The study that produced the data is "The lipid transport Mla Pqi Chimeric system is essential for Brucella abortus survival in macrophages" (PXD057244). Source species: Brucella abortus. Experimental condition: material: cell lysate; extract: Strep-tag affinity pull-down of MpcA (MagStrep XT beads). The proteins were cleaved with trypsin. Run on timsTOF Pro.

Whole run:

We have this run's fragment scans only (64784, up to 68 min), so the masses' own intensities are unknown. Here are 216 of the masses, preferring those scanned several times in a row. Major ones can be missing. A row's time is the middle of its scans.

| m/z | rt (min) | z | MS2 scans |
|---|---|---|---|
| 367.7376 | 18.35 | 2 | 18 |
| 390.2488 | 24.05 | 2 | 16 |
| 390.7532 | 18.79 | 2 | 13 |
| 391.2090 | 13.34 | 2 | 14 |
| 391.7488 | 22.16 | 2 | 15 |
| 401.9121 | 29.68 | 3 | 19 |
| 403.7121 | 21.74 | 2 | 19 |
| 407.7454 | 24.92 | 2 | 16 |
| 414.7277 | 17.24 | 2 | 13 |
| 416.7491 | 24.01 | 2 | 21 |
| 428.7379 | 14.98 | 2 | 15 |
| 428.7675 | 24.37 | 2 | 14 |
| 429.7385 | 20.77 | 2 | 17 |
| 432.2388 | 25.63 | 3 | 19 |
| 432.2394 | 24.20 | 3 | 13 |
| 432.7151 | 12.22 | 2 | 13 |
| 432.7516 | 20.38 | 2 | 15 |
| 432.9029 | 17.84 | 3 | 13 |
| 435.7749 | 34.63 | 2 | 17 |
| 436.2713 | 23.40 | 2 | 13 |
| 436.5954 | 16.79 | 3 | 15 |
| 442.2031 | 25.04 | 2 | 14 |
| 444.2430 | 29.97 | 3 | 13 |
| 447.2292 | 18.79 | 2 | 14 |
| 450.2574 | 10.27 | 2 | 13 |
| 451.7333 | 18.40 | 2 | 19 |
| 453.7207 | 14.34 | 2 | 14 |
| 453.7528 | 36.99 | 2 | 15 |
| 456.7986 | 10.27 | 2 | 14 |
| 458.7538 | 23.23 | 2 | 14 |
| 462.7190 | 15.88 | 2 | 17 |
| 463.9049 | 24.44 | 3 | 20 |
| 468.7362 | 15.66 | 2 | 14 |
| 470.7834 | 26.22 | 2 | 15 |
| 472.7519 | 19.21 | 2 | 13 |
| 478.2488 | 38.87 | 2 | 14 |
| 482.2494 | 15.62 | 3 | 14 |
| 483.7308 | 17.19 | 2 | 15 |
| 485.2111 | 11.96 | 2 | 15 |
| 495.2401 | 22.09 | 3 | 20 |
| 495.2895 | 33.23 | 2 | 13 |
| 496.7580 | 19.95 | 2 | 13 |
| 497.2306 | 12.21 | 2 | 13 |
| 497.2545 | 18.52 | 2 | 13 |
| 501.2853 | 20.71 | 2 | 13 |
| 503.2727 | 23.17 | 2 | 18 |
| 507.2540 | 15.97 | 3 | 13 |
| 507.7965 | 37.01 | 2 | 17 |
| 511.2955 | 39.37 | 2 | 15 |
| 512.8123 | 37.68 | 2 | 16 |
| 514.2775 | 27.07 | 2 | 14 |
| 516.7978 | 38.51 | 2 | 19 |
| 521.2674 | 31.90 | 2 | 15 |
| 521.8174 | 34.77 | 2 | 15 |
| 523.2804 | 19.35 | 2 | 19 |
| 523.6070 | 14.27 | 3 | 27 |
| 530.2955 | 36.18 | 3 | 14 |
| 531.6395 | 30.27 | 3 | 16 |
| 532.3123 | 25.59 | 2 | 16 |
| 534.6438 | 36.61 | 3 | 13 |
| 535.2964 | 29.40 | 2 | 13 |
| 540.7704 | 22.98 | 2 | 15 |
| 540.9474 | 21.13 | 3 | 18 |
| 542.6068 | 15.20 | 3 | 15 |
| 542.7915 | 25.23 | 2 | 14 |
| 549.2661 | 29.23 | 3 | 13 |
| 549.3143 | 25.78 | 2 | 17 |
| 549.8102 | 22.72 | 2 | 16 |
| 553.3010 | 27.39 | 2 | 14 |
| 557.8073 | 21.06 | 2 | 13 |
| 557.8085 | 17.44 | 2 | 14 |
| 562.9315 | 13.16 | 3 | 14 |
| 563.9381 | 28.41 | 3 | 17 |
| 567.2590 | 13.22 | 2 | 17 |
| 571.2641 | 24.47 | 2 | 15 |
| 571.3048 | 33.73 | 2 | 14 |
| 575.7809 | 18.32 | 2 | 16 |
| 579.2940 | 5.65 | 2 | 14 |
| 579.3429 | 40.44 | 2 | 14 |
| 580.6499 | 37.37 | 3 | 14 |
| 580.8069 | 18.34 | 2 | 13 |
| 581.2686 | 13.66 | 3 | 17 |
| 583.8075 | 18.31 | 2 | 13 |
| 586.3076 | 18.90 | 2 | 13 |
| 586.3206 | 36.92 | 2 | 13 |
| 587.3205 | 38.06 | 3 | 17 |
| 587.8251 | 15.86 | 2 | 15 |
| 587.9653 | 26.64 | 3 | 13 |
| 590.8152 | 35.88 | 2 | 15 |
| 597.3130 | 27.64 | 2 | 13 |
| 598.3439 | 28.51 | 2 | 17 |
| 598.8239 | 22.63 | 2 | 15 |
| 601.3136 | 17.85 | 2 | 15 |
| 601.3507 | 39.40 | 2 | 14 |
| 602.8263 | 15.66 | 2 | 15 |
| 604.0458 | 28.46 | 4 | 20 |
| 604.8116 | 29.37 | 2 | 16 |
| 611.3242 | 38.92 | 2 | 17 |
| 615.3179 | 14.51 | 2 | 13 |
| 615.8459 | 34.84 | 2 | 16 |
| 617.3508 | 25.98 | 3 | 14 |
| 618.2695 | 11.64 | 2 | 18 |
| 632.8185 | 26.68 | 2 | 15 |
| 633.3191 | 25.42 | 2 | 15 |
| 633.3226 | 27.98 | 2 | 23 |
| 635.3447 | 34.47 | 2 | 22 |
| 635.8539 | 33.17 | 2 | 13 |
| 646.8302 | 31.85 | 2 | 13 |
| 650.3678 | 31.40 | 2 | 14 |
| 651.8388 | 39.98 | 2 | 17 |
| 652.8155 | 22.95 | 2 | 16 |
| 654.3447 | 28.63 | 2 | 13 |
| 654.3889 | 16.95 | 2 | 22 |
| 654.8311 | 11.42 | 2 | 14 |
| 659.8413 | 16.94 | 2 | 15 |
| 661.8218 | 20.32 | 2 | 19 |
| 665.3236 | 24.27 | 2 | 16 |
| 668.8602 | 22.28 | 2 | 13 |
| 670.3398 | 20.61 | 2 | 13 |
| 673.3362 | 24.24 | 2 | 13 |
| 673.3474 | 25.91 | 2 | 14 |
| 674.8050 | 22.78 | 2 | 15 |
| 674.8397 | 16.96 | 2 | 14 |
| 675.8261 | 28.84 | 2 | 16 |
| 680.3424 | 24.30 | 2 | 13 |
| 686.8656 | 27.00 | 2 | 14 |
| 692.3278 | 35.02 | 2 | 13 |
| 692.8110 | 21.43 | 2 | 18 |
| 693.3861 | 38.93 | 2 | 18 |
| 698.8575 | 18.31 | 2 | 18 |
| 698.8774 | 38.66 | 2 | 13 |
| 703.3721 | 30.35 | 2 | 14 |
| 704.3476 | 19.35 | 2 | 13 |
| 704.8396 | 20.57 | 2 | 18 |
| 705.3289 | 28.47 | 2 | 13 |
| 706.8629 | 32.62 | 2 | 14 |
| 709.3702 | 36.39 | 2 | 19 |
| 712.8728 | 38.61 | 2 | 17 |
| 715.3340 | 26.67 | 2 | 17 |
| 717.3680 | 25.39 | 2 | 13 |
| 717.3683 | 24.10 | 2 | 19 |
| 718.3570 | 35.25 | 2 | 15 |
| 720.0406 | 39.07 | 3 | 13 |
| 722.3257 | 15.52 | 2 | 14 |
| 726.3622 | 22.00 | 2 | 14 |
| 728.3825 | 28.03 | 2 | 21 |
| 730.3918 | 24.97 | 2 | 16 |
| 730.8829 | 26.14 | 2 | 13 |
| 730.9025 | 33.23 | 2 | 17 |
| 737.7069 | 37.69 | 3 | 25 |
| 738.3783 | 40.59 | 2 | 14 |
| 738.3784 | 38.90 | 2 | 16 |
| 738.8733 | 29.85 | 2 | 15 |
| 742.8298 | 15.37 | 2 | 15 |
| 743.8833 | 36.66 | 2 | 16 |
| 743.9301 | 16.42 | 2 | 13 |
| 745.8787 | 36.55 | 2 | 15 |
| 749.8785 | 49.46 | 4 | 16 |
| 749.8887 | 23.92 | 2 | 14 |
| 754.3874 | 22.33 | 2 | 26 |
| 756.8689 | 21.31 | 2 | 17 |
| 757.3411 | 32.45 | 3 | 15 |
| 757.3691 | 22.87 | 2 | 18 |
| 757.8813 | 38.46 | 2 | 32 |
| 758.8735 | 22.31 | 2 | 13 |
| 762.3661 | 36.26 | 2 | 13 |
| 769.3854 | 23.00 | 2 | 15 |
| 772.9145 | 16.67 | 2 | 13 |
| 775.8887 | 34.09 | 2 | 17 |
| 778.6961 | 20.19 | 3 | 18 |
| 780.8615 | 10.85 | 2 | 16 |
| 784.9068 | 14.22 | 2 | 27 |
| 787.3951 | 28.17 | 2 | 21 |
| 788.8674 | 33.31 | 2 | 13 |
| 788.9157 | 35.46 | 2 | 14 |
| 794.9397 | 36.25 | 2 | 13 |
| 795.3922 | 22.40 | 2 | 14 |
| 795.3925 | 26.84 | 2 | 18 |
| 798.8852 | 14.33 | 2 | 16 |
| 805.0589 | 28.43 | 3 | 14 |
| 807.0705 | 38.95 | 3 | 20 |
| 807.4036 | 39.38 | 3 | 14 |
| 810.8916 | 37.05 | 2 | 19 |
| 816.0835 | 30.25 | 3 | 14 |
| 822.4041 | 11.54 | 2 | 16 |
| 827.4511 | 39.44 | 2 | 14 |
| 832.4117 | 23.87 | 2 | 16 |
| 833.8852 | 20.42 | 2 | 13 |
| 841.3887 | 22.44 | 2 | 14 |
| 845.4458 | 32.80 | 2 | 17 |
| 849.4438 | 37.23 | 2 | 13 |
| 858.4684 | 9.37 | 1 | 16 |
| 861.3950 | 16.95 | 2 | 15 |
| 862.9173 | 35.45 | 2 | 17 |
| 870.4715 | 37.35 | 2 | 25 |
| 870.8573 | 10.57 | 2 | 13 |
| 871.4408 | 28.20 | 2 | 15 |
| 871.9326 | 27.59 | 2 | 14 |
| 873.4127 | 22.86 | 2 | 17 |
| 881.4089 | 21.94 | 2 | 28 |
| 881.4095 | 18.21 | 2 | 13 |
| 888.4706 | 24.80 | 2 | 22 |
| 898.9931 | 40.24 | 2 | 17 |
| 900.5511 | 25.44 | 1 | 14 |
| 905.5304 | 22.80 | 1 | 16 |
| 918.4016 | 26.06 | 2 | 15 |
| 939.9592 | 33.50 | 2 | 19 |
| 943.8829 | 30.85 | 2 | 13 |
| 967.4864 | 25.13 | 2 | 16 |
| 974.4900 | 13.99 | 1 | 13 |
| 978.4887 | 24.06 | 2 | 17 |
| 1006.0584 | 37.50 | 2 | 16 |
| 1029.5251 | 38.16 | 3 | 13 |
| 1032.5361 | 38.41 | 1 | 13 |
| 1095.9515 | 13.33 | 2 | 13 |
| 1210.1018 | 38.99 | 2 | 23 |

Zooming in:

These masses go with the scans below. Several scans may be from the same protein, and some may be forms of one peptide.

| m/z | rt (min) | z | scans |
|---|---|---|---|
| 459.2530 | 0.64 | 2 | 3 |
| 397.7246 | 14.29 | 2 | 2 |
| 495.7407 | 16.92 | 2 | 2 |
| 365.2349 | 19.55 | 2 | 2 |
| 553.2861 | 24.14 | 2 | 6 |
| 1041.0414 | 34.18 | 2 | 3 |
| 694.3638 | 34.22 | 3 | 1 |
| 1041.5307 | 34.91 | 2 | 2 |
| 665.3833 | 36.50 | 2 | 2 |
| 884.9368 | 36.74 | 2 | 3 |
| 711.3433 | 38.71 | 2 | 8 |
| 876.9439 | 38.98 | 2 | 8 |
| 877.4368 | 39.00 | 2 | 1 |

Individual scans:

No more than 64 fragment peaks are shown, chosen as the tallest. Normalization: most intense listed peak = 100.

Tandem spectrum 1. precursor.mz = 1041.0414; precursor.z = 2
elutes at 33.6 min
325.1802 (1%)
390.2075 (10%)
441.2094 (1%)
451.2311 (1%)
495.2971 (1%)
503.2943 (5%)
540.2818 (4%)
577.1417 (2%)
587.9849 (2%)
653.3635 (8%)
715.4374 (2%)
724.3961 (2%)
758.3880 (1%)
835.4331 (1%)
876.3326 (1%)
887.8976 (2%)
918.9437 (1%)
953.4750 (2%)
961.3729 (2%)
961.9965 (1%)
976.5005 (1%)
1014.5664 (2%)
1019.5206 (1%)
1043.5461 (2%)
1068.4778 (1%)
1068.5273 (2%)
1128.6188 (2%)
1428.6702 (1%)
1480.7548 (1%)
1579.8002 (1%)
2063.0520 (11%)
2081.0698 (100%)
Rank 1: ASGPVQIANDNGGGQLVISGAR
ID confidence: very likely, 90%
Matched peaks:
390.21  y(4)
503.29  y(5)
540.28  b(6)
653.36  b(7)
715.44  y(7)
724.40  b(8)
835.43  y(17)++
953.48  b(10)
962.00  y(20)++
1014.57  y(11)
1128.62  y(12)
2081.07  precursor

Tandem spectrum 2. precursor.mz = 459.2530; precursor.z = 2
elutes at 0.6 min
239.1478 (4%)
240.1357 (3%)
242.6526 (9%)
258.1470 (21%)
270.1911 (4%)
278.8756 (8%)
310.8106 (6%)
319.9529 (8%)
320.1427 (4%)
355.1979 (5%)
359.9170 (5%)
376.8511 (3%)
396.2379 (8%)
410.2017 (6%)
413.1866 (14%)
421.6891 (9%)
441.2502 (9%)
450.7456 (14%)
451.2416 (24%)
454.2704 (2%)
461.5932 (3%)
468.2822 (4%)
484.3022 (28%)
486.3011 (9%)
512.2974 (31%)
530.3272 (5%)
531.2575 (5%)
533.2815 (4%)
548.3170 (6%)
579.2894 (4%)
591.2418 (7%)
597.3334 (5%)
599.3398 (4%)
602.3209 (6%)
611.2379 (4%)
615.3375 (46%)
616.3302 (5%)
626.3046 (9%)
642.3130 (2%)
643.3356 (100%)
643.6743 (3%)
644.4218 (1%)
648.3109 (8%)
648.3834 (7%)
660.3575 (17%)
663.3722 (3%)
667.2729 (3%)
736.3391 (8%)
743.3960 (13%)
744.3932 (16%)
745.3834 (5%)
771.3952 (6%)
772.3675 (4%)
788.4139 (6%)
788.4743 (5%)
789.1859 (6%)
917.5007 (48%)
Rank 1: IRGNAMQK
ID confidence: near certain, 98%
Matched peaks:
258.15  y(2)-NH3
270.19  b(2)
441.25  b(4)
450.75  precursor-NH3++
484.30  a(5)
512.30  b(5)
615.34  a(6)
626.30  b(6)-NH3
643.34  b(6)
648.31  y(6)
743.40  a(7)
771.40  b(7)
917.50  precursor

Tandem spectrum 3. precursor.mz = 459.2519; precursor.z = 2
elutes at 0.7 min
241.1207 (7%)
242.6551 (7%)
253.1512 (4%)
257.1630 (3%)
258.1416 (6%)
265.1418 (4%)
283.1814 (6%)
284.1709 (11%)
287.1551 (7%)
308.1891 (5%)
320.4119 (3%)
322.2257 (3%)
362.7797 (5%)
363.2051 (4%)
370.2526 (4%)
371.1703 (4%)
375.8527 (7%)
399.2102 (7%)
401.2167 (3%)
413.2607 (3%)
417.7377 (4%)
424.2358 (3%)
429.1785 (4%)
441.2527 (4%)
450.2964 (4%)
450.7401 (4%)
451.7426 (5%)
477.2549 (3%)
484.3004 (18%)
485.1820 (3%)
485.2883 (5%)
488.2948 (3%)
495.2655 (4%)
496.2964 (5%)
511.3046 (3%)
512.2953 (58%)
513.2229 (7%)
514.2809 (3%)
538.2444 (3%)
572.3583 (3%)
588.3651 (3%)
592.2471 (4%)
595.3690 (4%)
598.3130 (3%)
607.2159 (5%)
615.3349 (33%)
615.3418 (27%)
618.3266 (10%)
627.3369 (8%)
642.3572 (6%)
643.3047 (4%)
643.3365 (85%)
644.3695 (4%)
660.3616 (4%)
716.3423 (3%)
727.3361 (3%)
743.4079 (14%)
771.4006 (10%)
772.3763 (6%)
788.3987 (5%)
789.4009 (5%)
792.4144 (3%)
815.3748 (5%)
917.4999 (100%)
The same precursor as scan 2 and at about the same time. Shared peaks include that scan's b(4), b(5), b(6) and b(7).
Rank 1: IRGNAMQK
ID confidence: very likely, 90%
Matched peaks:
257.16  y(2)-H2O
258.14  y(2)-NH3
399.21  RGNA internal
413.26  a(4)
424.24  b(4)-NH3
441.25  b(4)
450.74  precursor-NH3++
477.25  y(4)
484.30  a(5)
495.27  b(5)-NH3
512.30  b(5)
615.34  a(6)
643.34  b(6)
771.40  b(7)
917.50  precursor

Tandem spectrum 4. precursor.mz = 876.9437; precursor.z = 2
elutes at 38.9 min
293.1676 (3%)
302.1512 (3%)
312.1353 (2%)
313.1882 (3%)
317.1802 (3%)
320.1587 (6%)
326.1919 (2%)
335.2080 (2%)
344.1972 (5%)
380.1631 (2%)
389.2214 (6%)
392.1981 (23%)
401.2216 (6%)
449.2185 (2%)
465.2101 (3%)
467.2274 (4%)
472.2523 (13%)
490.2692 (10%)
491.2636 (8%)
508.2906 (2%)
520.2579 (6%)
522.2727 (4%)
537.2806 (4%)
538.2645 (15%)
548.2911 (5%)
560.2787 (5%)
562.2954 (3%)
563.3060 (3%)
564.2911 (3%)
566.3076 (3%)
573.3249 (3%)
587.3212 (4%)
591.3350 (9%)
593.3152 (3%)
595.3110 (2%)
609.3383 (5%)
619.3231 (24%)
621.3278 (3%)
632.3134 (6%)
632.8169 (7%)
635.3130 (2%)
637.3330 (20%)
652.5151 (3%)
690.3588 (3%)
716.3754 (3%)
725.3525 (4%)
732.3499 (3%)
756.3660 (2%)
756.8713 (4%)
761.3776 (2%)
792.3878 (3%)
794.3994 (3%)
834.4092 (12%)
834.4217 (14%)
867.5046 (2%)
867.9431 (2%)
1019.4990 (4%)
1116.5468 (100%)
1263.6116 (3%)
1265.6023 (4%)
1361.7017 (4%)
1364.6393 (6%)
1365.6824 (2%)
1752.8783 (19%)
Rank 1: AVAFTFPGQGSQAVGMGK
ID confidence: near certain, 99%
Matched peaks:
302.15  FPG internal
320.16  AFT internal
389.22  b(4)
392.20  y(4)
467.23  AFTF internal
472.25  b(5)-H2O
490.27  b(5)
491.26  y(5)
562.30  y(6)
609.34  a(6)
619.32  b(6)-H2O
632.31  y(13)++
632.82  y(13)++ isotope
637.33  b(6)
690.36  y(7)
716.38  b(7)-H2O
756.37  y(15)++
756.87  y(15)++ isotope
834.41  y(9)
867.94  precursor-H2O++
1019.50  y(11)
1116.55  y(12)
1263.61  y(13)
1361.70  b(14)
1364.64  y(14)
1752.88  precursor

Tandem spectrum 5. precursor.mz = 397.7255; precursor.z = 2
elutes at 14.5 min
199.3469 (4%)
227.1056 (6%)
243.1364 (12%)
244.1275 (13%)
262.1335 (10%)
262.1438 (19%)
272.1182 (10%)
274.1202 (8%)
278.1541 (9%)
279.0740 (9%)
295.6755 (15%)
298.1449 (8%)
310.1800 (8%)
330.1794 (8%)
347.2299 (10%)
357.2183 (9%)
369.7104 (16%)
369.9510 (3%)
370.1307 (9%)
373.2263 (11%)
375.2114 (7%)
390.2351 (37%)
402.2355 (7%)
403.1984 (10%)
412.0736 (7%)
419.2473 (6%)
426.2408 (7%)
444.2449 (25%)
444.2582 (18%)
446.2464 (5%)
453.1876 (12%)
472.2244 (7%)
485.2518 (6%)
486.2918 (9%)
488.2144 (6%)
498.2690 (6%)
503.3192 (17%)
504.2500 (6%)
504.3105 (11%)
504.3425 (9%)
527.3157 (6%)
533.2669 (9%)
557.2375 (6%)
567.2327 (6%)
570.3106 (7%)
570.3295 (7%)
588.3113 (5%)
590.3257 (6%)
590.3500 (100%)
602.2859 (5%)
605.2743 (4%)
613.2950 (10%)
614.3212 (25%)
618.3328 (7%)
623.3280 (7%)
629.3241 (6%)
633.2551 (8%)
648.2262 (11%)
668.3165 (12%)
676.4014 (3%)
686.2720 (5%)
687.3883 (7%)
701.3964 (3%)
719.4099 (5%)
Rank 1: GFSLKDK
ID confidence: very likely, 95%
Matched peaks:
244.13  y(2)-H2O
262.14  y(2)
274.12  b(3)-H2O
295.68  y(5)++
390.24  y(3)
444.24  SLKD internal
486.29  y(4)-NH3
503.32  y(4)
590.35  y(5)
719.41  y(6)-H2O

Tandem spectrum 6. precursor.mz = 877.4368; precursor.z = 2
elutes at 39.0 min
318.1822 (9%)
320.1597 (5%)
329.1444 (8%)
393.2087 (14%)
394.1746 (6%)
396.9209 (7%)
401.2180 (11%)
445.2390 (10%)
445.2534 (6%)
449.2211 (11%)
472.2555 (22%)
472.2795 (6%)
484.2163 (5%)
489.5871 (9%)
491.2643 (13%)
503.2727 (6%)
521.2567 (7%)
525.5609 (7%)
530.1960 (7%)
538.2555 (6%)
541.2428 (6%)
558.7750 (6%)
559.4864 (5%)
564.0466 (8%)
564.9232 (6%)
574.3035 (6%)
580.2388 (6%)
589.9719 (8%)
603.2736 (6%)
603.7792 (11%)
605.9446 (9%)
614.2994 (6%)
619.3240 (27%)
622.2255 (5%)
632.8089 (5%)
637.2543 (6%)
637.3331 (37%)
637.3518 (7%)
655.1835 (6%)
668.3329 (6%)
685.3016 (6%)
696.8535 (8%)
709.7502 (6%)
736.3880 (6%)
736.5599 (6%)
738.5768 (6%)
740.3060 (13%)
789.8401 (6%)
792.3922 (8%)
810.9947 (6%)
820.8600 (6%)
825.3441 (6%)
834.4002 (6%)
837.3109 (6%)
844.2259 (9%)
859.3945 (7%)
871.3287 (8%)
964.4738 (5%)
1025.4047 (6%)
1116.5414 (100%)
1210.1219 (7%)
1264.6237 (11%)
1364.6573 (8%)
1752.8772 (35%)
Rank 1: AVAFTFPGQGSQAVGMGK isolated at M+1
ID confidence: toss-up, 60%
Matched peaks:
318.18  VAF internal
320.16  AFT internal
472.26  b(5)-H2O
491.26  y(5)
558.78  y(12)++
619.32  b(6)-H2O
637.33  b(6)
1116.54  y(12)
1364.66  y(14)
1752.88  precursor

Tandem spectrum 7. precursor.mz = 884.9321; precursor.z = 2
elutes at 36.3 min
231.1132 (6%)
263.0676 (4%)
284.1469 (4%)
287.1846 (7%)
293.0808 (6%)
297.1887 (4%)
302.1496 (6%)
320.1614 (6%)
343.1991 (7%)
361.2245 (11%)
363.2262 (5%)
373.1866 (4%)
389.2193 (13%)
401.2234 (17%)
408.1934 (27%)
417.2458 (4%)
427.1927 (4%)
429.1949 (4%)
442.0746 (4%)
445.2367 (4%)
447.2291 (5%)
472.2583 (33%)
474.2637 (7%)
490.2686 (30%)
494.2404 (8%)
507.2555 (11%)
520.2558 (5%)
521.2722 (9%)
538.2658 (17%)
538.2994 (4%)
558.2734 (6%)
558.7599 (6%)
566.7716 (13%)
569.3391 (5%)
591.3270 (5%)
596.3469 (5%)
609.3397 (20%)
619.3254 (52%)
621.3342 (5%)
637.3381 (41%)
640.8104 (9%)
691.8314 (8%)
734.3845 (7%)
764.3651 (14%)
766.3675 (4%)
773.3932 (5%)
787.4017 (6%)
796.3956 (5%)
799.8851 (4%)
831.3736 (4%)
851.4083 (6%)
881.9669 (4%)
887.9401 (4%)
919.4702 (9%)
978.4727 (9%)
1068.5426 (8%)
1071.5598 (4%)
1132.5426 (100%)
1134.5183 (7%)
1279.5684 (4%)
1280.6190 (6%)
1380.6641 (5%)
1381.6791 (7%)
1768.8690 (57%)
Relative to scan 4, the neutral mass is about 15.98 Da heavier. The peaks in common include that scan's b(4), b(5) and b(6). Shifted by that mass, divided by the ion's charge: scan 4's y(12) to 1132.54, y(15)++ to 764.37.
Rank 1: AVAFTFPGQGSQAVGM(+15.99)GK
ID confidence: very likely, 90%
Matched peaks:
302.15  FPG internal
320.16  AFT internal
361.22  a(4)
389.22  b(4)
408.19  y(4)
427.19  PGQGS internal
472.26  b(5)-H2O
490.27  b(5)
507.26  y(5)
566.77  y(12)++
609.34  a(6)
619.33  b(6)-H2O
637.34  b(6)
734.38  b(7)
764.37  y(15)++
773.39  b(8)-H2O
799.89  y(16)++
919.47  b(9)
978.47  y(10)
1068.54  y(12)-CH4SO
1132.54  y(12)
1380.66  y(14)
1381.68  y(14) isotope
1768.87  precursor

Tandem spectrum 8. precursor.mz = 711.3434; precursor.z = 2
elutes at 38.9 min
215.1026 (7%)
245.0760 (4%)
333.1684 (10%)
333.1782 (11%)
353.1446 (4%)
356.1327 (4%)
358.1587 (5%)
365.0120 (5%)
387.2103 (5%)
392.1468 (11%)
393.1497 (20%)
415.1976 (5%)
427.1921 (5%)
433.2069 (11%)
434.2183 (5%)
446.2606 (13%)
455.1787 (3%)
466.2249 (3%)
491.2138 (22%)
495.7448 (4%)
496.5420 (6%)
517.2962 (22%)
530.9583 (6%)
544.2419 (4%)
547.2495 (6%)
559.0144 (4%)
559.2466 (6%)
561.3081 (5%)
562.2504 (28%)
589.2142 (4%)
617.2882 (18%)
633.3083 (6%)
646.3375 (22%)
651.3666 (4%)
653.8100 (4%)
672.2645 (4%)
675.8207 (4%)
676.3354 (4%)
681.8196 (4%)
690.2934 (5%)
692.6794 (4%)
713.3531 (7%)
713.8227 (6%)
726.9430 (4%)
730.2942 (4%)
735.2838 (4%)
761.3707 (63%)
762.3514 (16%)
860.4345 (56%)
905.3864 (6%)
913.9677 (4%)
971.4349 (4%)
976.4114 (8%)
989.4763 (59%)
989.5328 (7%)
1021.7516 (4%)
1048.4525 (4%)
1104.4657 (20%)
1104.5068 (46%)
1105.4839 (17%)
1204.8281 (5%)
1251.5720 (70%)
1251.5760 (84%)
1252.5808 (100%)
Rank 1: AVFDEVDEALGEK
ID confidence: near certain, 99%
Matched peaks:
215.10  VD internal
245.08  DE internal
333.18  y(3)
392.15  FDE internal
415.20  b(4)-H2O
433.21  b(4)
446.26  y(4)
491.21  VFDE internal
517.30  y(5)
544.24  b(5)-H2O
562.25  b(5)
617.29  y(11)-H2O++
646.34  y(6)
675.82  y(12)++
761.37  y(7)
860.43  y(8)
905.39  b(8)
989.48  y(9)
1104.51  y(10)
1251.57  y(11)
1252.58  y(11) isotope

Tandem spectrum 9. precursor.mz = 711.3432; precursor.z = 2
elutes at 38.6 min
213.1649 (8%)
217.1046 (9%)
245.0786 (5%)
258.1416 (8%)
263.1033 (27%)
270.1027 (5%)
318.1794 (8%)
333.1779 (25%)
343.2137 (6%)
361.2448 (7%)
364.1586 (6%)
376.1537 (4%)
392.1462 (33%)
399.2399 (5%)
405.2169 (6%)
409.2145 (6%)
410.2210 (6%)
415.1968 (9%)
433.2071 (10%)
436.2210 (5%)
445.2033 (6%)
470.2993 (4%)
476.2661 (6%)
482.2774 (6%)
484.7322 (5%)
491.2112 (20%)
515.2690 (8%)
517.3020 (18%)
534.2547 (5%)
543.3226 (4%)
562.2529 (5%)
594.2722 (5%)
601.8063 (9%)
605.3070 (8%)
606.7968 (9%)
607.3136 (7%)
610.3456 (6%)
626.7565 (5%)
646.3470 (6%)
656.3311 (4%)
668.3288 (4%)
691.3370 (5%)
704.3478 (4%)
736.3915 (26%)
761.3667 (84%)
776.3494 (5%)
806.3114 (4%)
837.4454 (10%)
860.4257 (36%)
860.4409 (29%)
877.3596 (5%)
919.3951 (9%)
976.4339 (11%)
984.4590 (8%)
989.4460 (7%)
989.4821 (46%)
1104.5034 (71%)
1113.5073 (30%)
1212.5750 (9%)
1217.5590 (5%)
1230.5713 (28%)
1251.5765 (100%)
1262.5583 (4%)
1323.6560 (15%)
The same precursor as scan 8 and at about the same time. Shared peaks include scan 8's y(3), y(5), y(6), y(7), y(8), y(9), y(10) and y(11).
Rank 1: AVFDEVDEALGEK
ID confidence: near certain, 99%
Matched peaks:
245.08  DE internal
258.14  y(2)-H2O
263.10  FD internal
318.18  b(3)
333.18  y(3)
392.15  FDE internal
405.22  a(4)
415.20  b(4)-H2O
433.21  b(4)
517.30  y(5)
534.25  a(5)
562.25  b(5)
646.35  y(6)
761.37  y(7)
776.35  b(7)
860.44  y(8)
976.43  b(9)
989.48  y(9)
1104.50  y(10)
1251.58  y(11)

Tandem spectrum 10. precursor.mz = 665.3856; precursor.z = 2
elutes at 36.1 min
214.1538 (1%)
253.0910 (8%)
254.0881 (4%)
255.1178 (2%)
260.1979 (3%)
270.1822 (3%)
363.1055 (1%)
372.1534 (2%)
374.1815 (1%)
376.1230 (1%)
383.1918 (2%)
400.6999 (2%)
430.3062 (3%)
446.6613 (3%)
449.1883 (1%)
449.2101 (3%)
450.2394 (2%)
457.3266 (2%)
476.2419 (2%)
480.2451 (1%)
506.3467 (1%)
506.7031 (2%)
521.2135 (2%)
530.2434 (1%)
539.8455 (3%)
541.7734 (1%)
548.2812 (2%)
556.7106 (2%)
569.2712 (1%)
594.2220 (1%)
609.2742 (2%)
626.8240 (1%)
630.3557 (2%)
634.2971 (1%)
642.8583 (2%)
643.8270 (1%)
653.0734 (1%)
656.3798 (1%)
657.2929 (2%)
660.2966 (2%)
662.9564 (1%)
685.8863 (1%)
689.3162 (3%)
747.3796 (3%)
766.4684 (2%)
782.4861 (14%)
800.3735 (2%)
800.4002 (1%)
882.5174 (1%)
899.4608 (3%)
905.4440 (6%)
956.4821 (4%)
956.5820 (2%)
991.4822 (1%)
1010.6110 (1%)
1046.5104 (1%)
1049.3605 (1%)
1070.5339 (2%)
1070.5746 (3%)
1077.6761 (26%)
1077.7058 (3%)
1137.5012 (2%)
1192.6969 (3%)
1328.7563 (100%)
Rank 1: HDPVVPLIANVR
ID confidence: very likely, 90%
Matched peaks:
253.09  b(2)
449.21  b(4)
548.28  b(5)
656.38  precursor-H2O++
782.49  y(7)
1077.68  y(10)
1192.70  y(11)

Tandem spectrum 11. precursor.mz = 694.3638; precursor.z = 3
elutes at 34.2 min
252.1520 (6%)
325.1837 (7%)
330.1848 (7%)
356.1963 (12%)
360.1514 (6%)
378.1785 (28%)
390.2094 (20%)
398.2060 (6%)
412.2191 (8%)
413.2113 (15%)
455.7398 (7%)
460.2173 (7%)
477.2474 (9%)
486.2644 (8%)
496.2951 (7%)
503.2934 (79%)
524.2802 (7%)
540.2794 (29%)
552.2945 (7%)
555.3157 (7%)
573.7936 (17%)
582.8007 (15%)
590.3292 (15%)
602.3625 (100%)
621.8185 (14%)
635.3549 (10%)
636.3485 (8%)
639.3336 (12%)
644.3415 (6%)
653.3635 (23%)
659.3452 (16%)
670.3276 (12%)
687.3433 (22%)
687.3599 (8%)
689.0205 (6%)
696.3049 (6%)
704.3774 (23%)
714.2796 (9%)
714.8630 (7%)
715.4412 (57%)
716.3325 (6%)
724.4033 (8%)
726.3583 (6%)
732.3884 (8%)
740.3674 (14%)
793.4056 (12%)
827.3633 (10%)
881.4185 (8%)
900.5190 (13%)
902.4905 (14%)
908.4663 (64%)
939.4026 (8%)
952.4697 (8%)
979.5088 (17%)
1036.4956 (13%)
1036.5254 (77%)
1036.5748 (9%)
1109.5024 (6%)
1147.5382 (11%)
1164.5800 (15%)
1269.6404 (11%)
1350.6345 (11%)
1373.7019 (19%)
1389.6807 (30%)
The same neutral mass as scan 1, at another charge. The peaks in common include that scan's b(6), b(7), b(8), y(4), y(5) and y(7).
Rank 1: ASGPVQIANDNGGGQLVISGAR
ID confidence: very likely, 90%
Matched peaks:
252.15  y(5)++
390.21  y(4)
412.22  b(5)
486.26  y(5)-NH3
503.29  y(5)
540.28  b(6)
602.36  y(6)
635.35  b(7)-H2O
653.36  b(7)
714.86  y(15)++
715.44  y(7)
724.40  b(8)
900.52  y(9)

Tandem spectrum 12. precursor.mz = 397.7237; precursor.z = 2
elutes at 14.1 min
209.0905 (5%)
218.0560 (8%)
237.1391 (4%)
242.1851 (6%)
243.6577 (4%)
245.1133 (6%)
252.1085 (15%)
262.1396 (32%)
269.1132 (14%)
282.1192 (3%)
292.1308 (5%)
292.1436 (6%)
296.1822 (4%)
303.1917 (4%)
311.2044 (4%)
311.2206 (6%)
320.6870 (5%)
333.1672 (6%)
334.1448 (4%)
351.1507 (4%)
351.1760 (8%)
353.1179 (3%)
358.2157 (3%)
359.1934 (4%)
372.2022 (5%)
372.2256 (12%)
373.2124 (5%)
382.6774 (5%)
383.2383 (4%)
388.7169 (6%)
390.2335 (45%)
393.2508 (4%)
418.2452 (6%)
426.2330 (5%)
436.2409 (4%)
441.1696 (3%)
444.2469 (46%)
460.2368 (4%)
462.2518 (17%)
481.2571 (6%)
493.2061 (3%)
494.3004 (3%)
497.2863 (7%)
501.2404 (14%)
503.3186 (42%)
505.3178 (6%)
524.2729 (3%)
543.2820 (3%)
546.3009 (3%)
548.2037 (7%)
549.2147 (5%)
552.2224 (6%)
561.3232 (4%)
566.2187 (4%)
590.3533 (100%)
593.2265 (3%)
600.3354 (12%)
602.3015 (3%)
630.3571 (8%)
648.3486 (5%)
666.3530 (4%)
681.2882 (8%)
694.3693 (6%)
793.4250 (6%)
The same precursor as scan 5 and at about the same time. Recurring here: that scan's y(2), y(3), y(4) and y(5).
Rank 1: GFSLKDK
ID confidence: very likely, 90%
Matched peaks:
242.19  LK internal
245.11  y(2)-NH3
262.14  y(2)
292.13  b(3)
372.23  y(3)-H2O
373.21  y(3)-NH3
388.72  precursor-H2O++
390.23  y(3)
444.25  SLKD internal
503.32  y(4)
590.35  y(5)

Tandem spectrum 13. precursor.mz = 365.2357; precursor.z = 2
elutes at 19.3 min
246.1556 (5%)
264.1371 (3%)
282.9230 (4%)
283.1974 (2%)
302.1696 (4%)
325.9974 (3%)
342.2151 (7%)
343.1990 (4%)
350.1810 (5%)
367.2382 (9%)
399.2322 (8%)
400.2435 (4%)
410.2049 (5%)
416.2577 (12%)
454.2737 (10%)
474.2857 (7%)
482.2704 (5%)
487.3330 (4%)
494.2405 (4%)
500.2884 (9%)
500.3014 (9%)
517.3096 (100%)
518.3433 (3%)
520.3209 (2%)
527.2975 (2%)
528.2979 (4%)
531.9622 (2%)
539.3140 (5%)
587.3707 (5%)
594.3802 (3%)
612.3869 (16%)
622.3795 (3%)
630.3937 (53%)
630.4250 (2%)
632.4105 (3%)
Rank 1: VLTGLAR
ID confidence: near certain, 98%
Matched peaks:
246.16  y(2)
342.22  y(3)-NH3
343.20  TGLA internal
399.23  y(4)-NH3
416.26  y(4)
500.29  y(5)-NH3
517.31  y(5)
612.39  y(6)-H2O
630.39  y(6)

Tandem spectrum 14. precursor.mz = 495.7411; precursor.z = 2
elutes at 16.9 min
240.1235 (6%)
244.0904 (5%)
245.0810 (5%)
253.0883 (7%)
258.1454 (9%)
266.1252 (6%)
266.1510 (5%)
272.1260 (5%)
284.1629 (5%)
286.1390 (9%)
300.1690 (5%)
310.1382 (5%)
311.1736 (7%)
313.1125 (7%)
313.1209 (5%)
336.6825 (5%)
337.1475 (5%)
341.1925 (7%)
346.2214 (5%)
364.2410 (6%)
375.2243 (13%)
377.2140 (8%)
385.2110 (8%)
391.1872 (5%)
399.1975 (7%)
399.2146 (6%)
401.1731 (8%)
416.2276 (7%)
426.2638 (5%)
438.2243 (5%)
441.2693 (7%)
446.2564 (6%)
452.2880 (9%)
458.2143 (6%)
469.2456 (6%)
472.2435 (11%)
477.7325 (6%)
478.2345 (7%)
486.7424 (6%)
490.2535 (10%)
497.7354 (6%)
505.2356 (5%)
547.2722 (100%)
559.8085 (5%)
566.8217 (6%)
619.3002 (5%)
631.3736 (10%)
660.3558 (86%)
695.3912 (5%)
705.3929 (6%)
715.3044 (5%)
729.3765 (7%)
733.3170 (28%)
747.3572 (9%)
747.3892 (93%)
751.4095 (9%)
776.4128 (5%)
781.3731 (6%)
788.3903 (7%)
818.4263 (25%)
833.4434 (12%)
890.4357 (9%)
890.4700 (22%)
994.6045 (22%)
Rank 1: no confident match

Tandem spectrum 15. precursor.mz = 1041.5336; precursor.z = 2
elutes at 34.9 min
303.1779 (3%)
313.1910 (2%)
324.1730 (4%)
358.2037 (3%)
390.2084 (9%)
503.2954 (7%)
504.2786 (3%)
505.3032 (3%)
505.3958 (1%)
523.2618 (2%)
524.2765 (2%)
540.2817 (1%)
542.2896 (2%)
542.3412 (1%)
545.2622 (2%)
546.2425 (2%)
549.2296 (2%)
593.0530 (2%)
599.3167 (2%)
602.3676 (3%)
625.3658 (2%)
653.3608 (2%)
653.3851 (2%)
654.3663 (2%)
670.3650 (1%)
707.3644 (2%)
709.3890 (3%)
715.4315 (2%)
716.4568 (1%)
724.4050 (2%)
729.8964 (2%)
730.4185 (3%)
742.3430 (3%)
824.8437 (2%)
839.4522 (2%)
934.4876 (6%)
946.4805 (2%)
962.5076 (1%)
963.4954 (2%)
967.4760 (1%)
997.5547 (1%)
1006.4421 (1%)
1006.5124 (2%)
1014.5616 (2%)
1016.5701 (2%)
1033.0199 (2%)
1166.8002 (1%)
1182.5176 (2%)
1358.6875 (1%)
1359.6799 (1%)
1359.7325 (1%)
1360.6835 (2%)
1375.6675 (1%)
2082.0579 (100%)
Compared with scan 11, this peptide measures about 0.98 Da heavier. Shared peaks include scan 11's b(6), b(7), b(8), y(4), y(5) and y(6).
Rank 1: ASGPVQIANDN(+0.98)GGGQLVISGAR
ID confidence: likely, 75%
Other possibilities: ASGPVQIAN(+0.98)DNGGGQLVISGAR, long shot, 15%
Same sequence; the site is what is uncertain.
Matched peaks (first sequence):
303.18  y(3)
390.21  y(4)
503.30  y(5)
540.28  b(6)
602.37  y(6)
625.37  a(7)
653.36  b(7)
707.36  b(8)-NH3
724.41  b(8)
962.51  y(20)++
997.55  y(11)-NH3
1014.56  y(11)
1033.02  precursor-NH3++
1182.52  b(13)
1358.69  y(14)
1359.68  y(14) isotope
2082.06  precursor

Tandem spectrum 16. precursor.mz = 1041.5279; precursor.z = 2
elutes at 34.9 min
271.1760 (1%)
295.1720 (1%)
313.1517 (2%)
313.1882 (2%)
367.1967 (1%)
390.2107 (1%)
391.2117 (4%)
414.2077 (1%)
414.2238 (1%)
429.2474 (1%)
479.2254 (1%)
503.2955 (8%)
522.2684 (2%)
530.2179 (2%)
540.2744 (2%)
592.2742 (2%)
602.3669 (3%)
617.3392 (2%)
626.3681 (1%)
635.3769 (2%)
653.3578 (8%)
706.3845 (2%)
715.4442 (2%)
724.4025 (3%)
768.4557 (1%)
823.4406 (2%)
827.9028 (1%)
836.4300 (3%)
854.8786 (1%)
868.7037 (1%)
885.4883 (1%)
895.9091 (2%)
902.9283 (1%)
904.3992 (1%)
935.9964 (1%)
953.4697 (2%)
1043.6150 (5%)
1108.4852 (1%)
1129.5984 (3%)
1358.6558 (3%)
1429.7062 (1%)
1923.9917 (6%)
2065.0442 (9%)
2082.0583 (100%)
Relative to scan 11, the neutral mass is about 0.97 Da heavier. The peaks in common include that scan's b(6), b(7), b(8), y(4), y(5), y(6) and y(7).
Rank 1: ASGPVQIANDN(+0.98)GGGQLVISGAR
ID confidence: likely, 75%
Other possibilities: ASGPVQIANDNGGGQ(+0.98)LVISGAR, long shot, 5%
Same sequence; the site is what is uncertain.
Matched peaks (first sequence):
313.15  b(4)
313.19  QIA internal
390.21  y(4)
503.30  y(5)
522.27  b(6)-H2O
540.27  b(6)
602.37  y(6)
653.36  b(7)
706.38  b(8)-H2O
715.44  y(7)
724.40  b(8)
953.47  b(10)
1108.49  b(12)-NH3
1129.60  y(12)
1358.66  y(14)
1429.71  y(15)
1923.99  y(20)
2082.06  precursor

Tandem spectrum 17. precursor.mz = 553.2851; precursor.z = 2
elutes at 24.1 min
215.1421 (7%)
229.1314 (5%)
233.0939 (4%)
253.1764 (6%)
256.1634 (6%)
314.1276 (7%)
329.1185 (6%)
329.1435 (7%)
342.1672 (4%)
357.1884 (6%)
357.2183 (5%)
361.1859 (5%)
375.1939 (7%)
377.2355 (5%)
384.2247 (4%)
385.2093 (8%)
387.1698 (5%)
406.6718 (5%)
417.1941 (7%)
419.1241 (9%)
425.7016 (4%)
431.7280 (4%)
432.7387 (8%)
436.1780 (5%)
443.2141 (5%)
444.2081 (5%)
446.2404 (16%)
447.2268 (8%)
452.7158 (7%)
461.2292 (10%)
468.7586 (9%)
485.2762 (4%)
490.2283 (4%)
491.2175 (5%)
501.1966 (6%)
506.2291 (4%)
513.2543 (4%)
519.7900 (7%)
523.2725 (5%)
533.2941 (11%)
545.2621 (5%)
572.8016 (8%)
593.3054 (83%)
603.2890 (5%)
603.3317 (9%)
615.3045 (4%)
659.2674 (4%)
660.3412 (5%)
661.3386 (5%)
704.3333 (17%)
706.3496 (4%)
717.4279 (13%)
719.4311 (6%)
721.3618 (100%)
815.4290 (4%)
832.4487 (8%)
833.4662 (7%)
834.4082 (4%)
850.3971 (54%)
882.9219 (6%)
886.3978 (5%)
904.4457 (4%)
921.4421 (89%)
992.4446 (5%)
Rank 1: ALAEQFAEAR
ID confidence: near certain, 99%
Matched peaks:
229.13  y(2)-NH3
256.16  b(3)
329.14  AEQ internal
357.19  y(3)-H2O
361.19  y(6)++
375.19  y(3)
385.21  b(4)
417.19  y(7)-NH3++
425.70  y(7)++
446.24  y(4)
452.72  y(8)-NH3++
461.23  y(8)++
593.31  y(5)
660.34  b(6)
704.33  y(6)-NH3
721.36  y(6)
850.40  y(7)
921.44  y(8)

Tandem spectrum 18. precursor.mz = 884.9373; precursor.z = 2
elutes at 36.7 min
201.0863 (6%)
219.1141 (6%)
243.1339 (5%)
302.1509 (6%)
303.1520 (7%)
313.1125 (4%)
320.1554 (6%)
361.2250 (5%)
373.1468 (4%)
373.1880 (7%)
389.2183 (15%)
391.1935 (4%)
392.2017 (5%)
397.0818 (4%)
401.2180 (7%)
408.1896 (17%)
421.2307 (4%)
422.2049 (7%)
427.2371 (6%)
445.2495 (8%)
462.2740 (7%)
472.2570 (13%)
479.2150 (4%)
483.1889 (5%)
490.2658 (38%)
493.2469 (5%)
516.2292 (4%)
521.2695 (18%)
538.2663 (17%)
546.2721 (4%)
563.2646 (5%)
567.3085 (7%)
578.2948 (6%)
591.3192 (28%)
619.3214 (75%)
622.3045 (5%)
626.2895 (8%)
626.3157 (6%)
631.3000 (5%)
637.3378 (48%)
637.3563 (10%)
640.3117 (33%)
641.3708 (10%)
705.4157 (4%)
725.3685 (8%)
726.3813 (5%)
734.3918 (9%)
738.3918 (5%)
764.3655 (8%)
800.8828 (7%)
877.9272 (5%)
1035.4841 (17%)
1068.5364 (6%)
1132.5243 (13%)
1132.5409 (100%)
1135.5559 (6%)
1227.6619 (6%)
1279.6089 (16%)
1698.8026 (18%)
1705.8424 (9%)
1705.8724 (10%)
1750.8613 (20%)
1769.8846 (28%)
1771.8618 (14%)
The same precursor as scan 7 and at about the same time. Recurring here: that scan's b(4), b(5), b(6), b(7), y(4), y(12) and y(15)++.
Rank 1: AVAFTFPGQGSQAVGM(+15.99)GK
ID confidence: very likely, 90%
Matched peaks:
219.11  AF internal
302.15  FPG internal
361.23  a(4)
389.22  b(4)
408.19  y(4)
462.27  a(5)
472.26  b(5)-H2O
490.27  b(5)
493.25  FTFP internal
578.29  y(6)
619.32  b(6)-H2O
631.30  y(13)-H2O++
637.34  b(6)
640.31  y(13)++
734.39  b(7)
764.37  y(15)++
1035.48  y(11)
1068.54  y(12)-CH4SO
1132.54  y(12)
1279.61  y(13)

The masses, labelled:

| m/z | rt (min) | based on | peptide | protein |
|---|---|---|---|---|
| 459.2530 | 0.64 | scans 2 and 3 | IRGNAMQK | fabD |
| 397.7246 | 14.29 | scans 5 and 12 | GFSLKDK | fabD |
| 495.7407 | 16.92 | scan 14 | unknown | - |
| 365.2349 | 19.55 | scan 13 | VLTGLAR | fabD |
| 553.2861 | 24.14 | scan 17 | ALAEQFAEAR | fabD |
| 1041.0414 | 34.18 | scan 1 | ASGPVQIANDNGGGQLVISGAR | fabD |
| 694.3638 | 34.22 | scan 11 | ASGPVQIANDNGGGQLVISGAR | fabD |
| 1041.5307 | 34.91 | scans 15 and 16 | ASGPVQIANDN(+0.98)GGGQLVISGAR (site uncertain) | fabD |
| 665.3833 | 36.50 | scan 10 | HDPVVPLIANVR | fabD |
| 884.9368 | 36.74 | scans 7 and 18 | AVAFTFPGQGSQAVGM(+15.99)GK | fabD |
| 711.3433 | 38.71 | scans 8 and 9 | AVFDEVDEALGEK | fabD |
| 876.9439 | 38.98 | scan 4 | AVAFTFPGQGSQAVGMGK | fabD |
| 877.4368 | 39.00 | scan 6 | AVAFTFPGQGSQAVGMGK isolated at M+1 (uncertain) | fabD, if the peptide is right |

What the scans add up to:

- Scans 1, 2, 3, 4, 5, 7, 8, 9, 10, 11, 12, 13, 15, 17 and 18: 8 peptides of Malonyl CoA-acyl carrier protein transacylase (fabD, Q57ER0). These scans cover residues 2-42, 80-86, 118-125, 154-175, 224-235 and 282-288 of its 314 residues. Scans 6 and 16 may belong here too.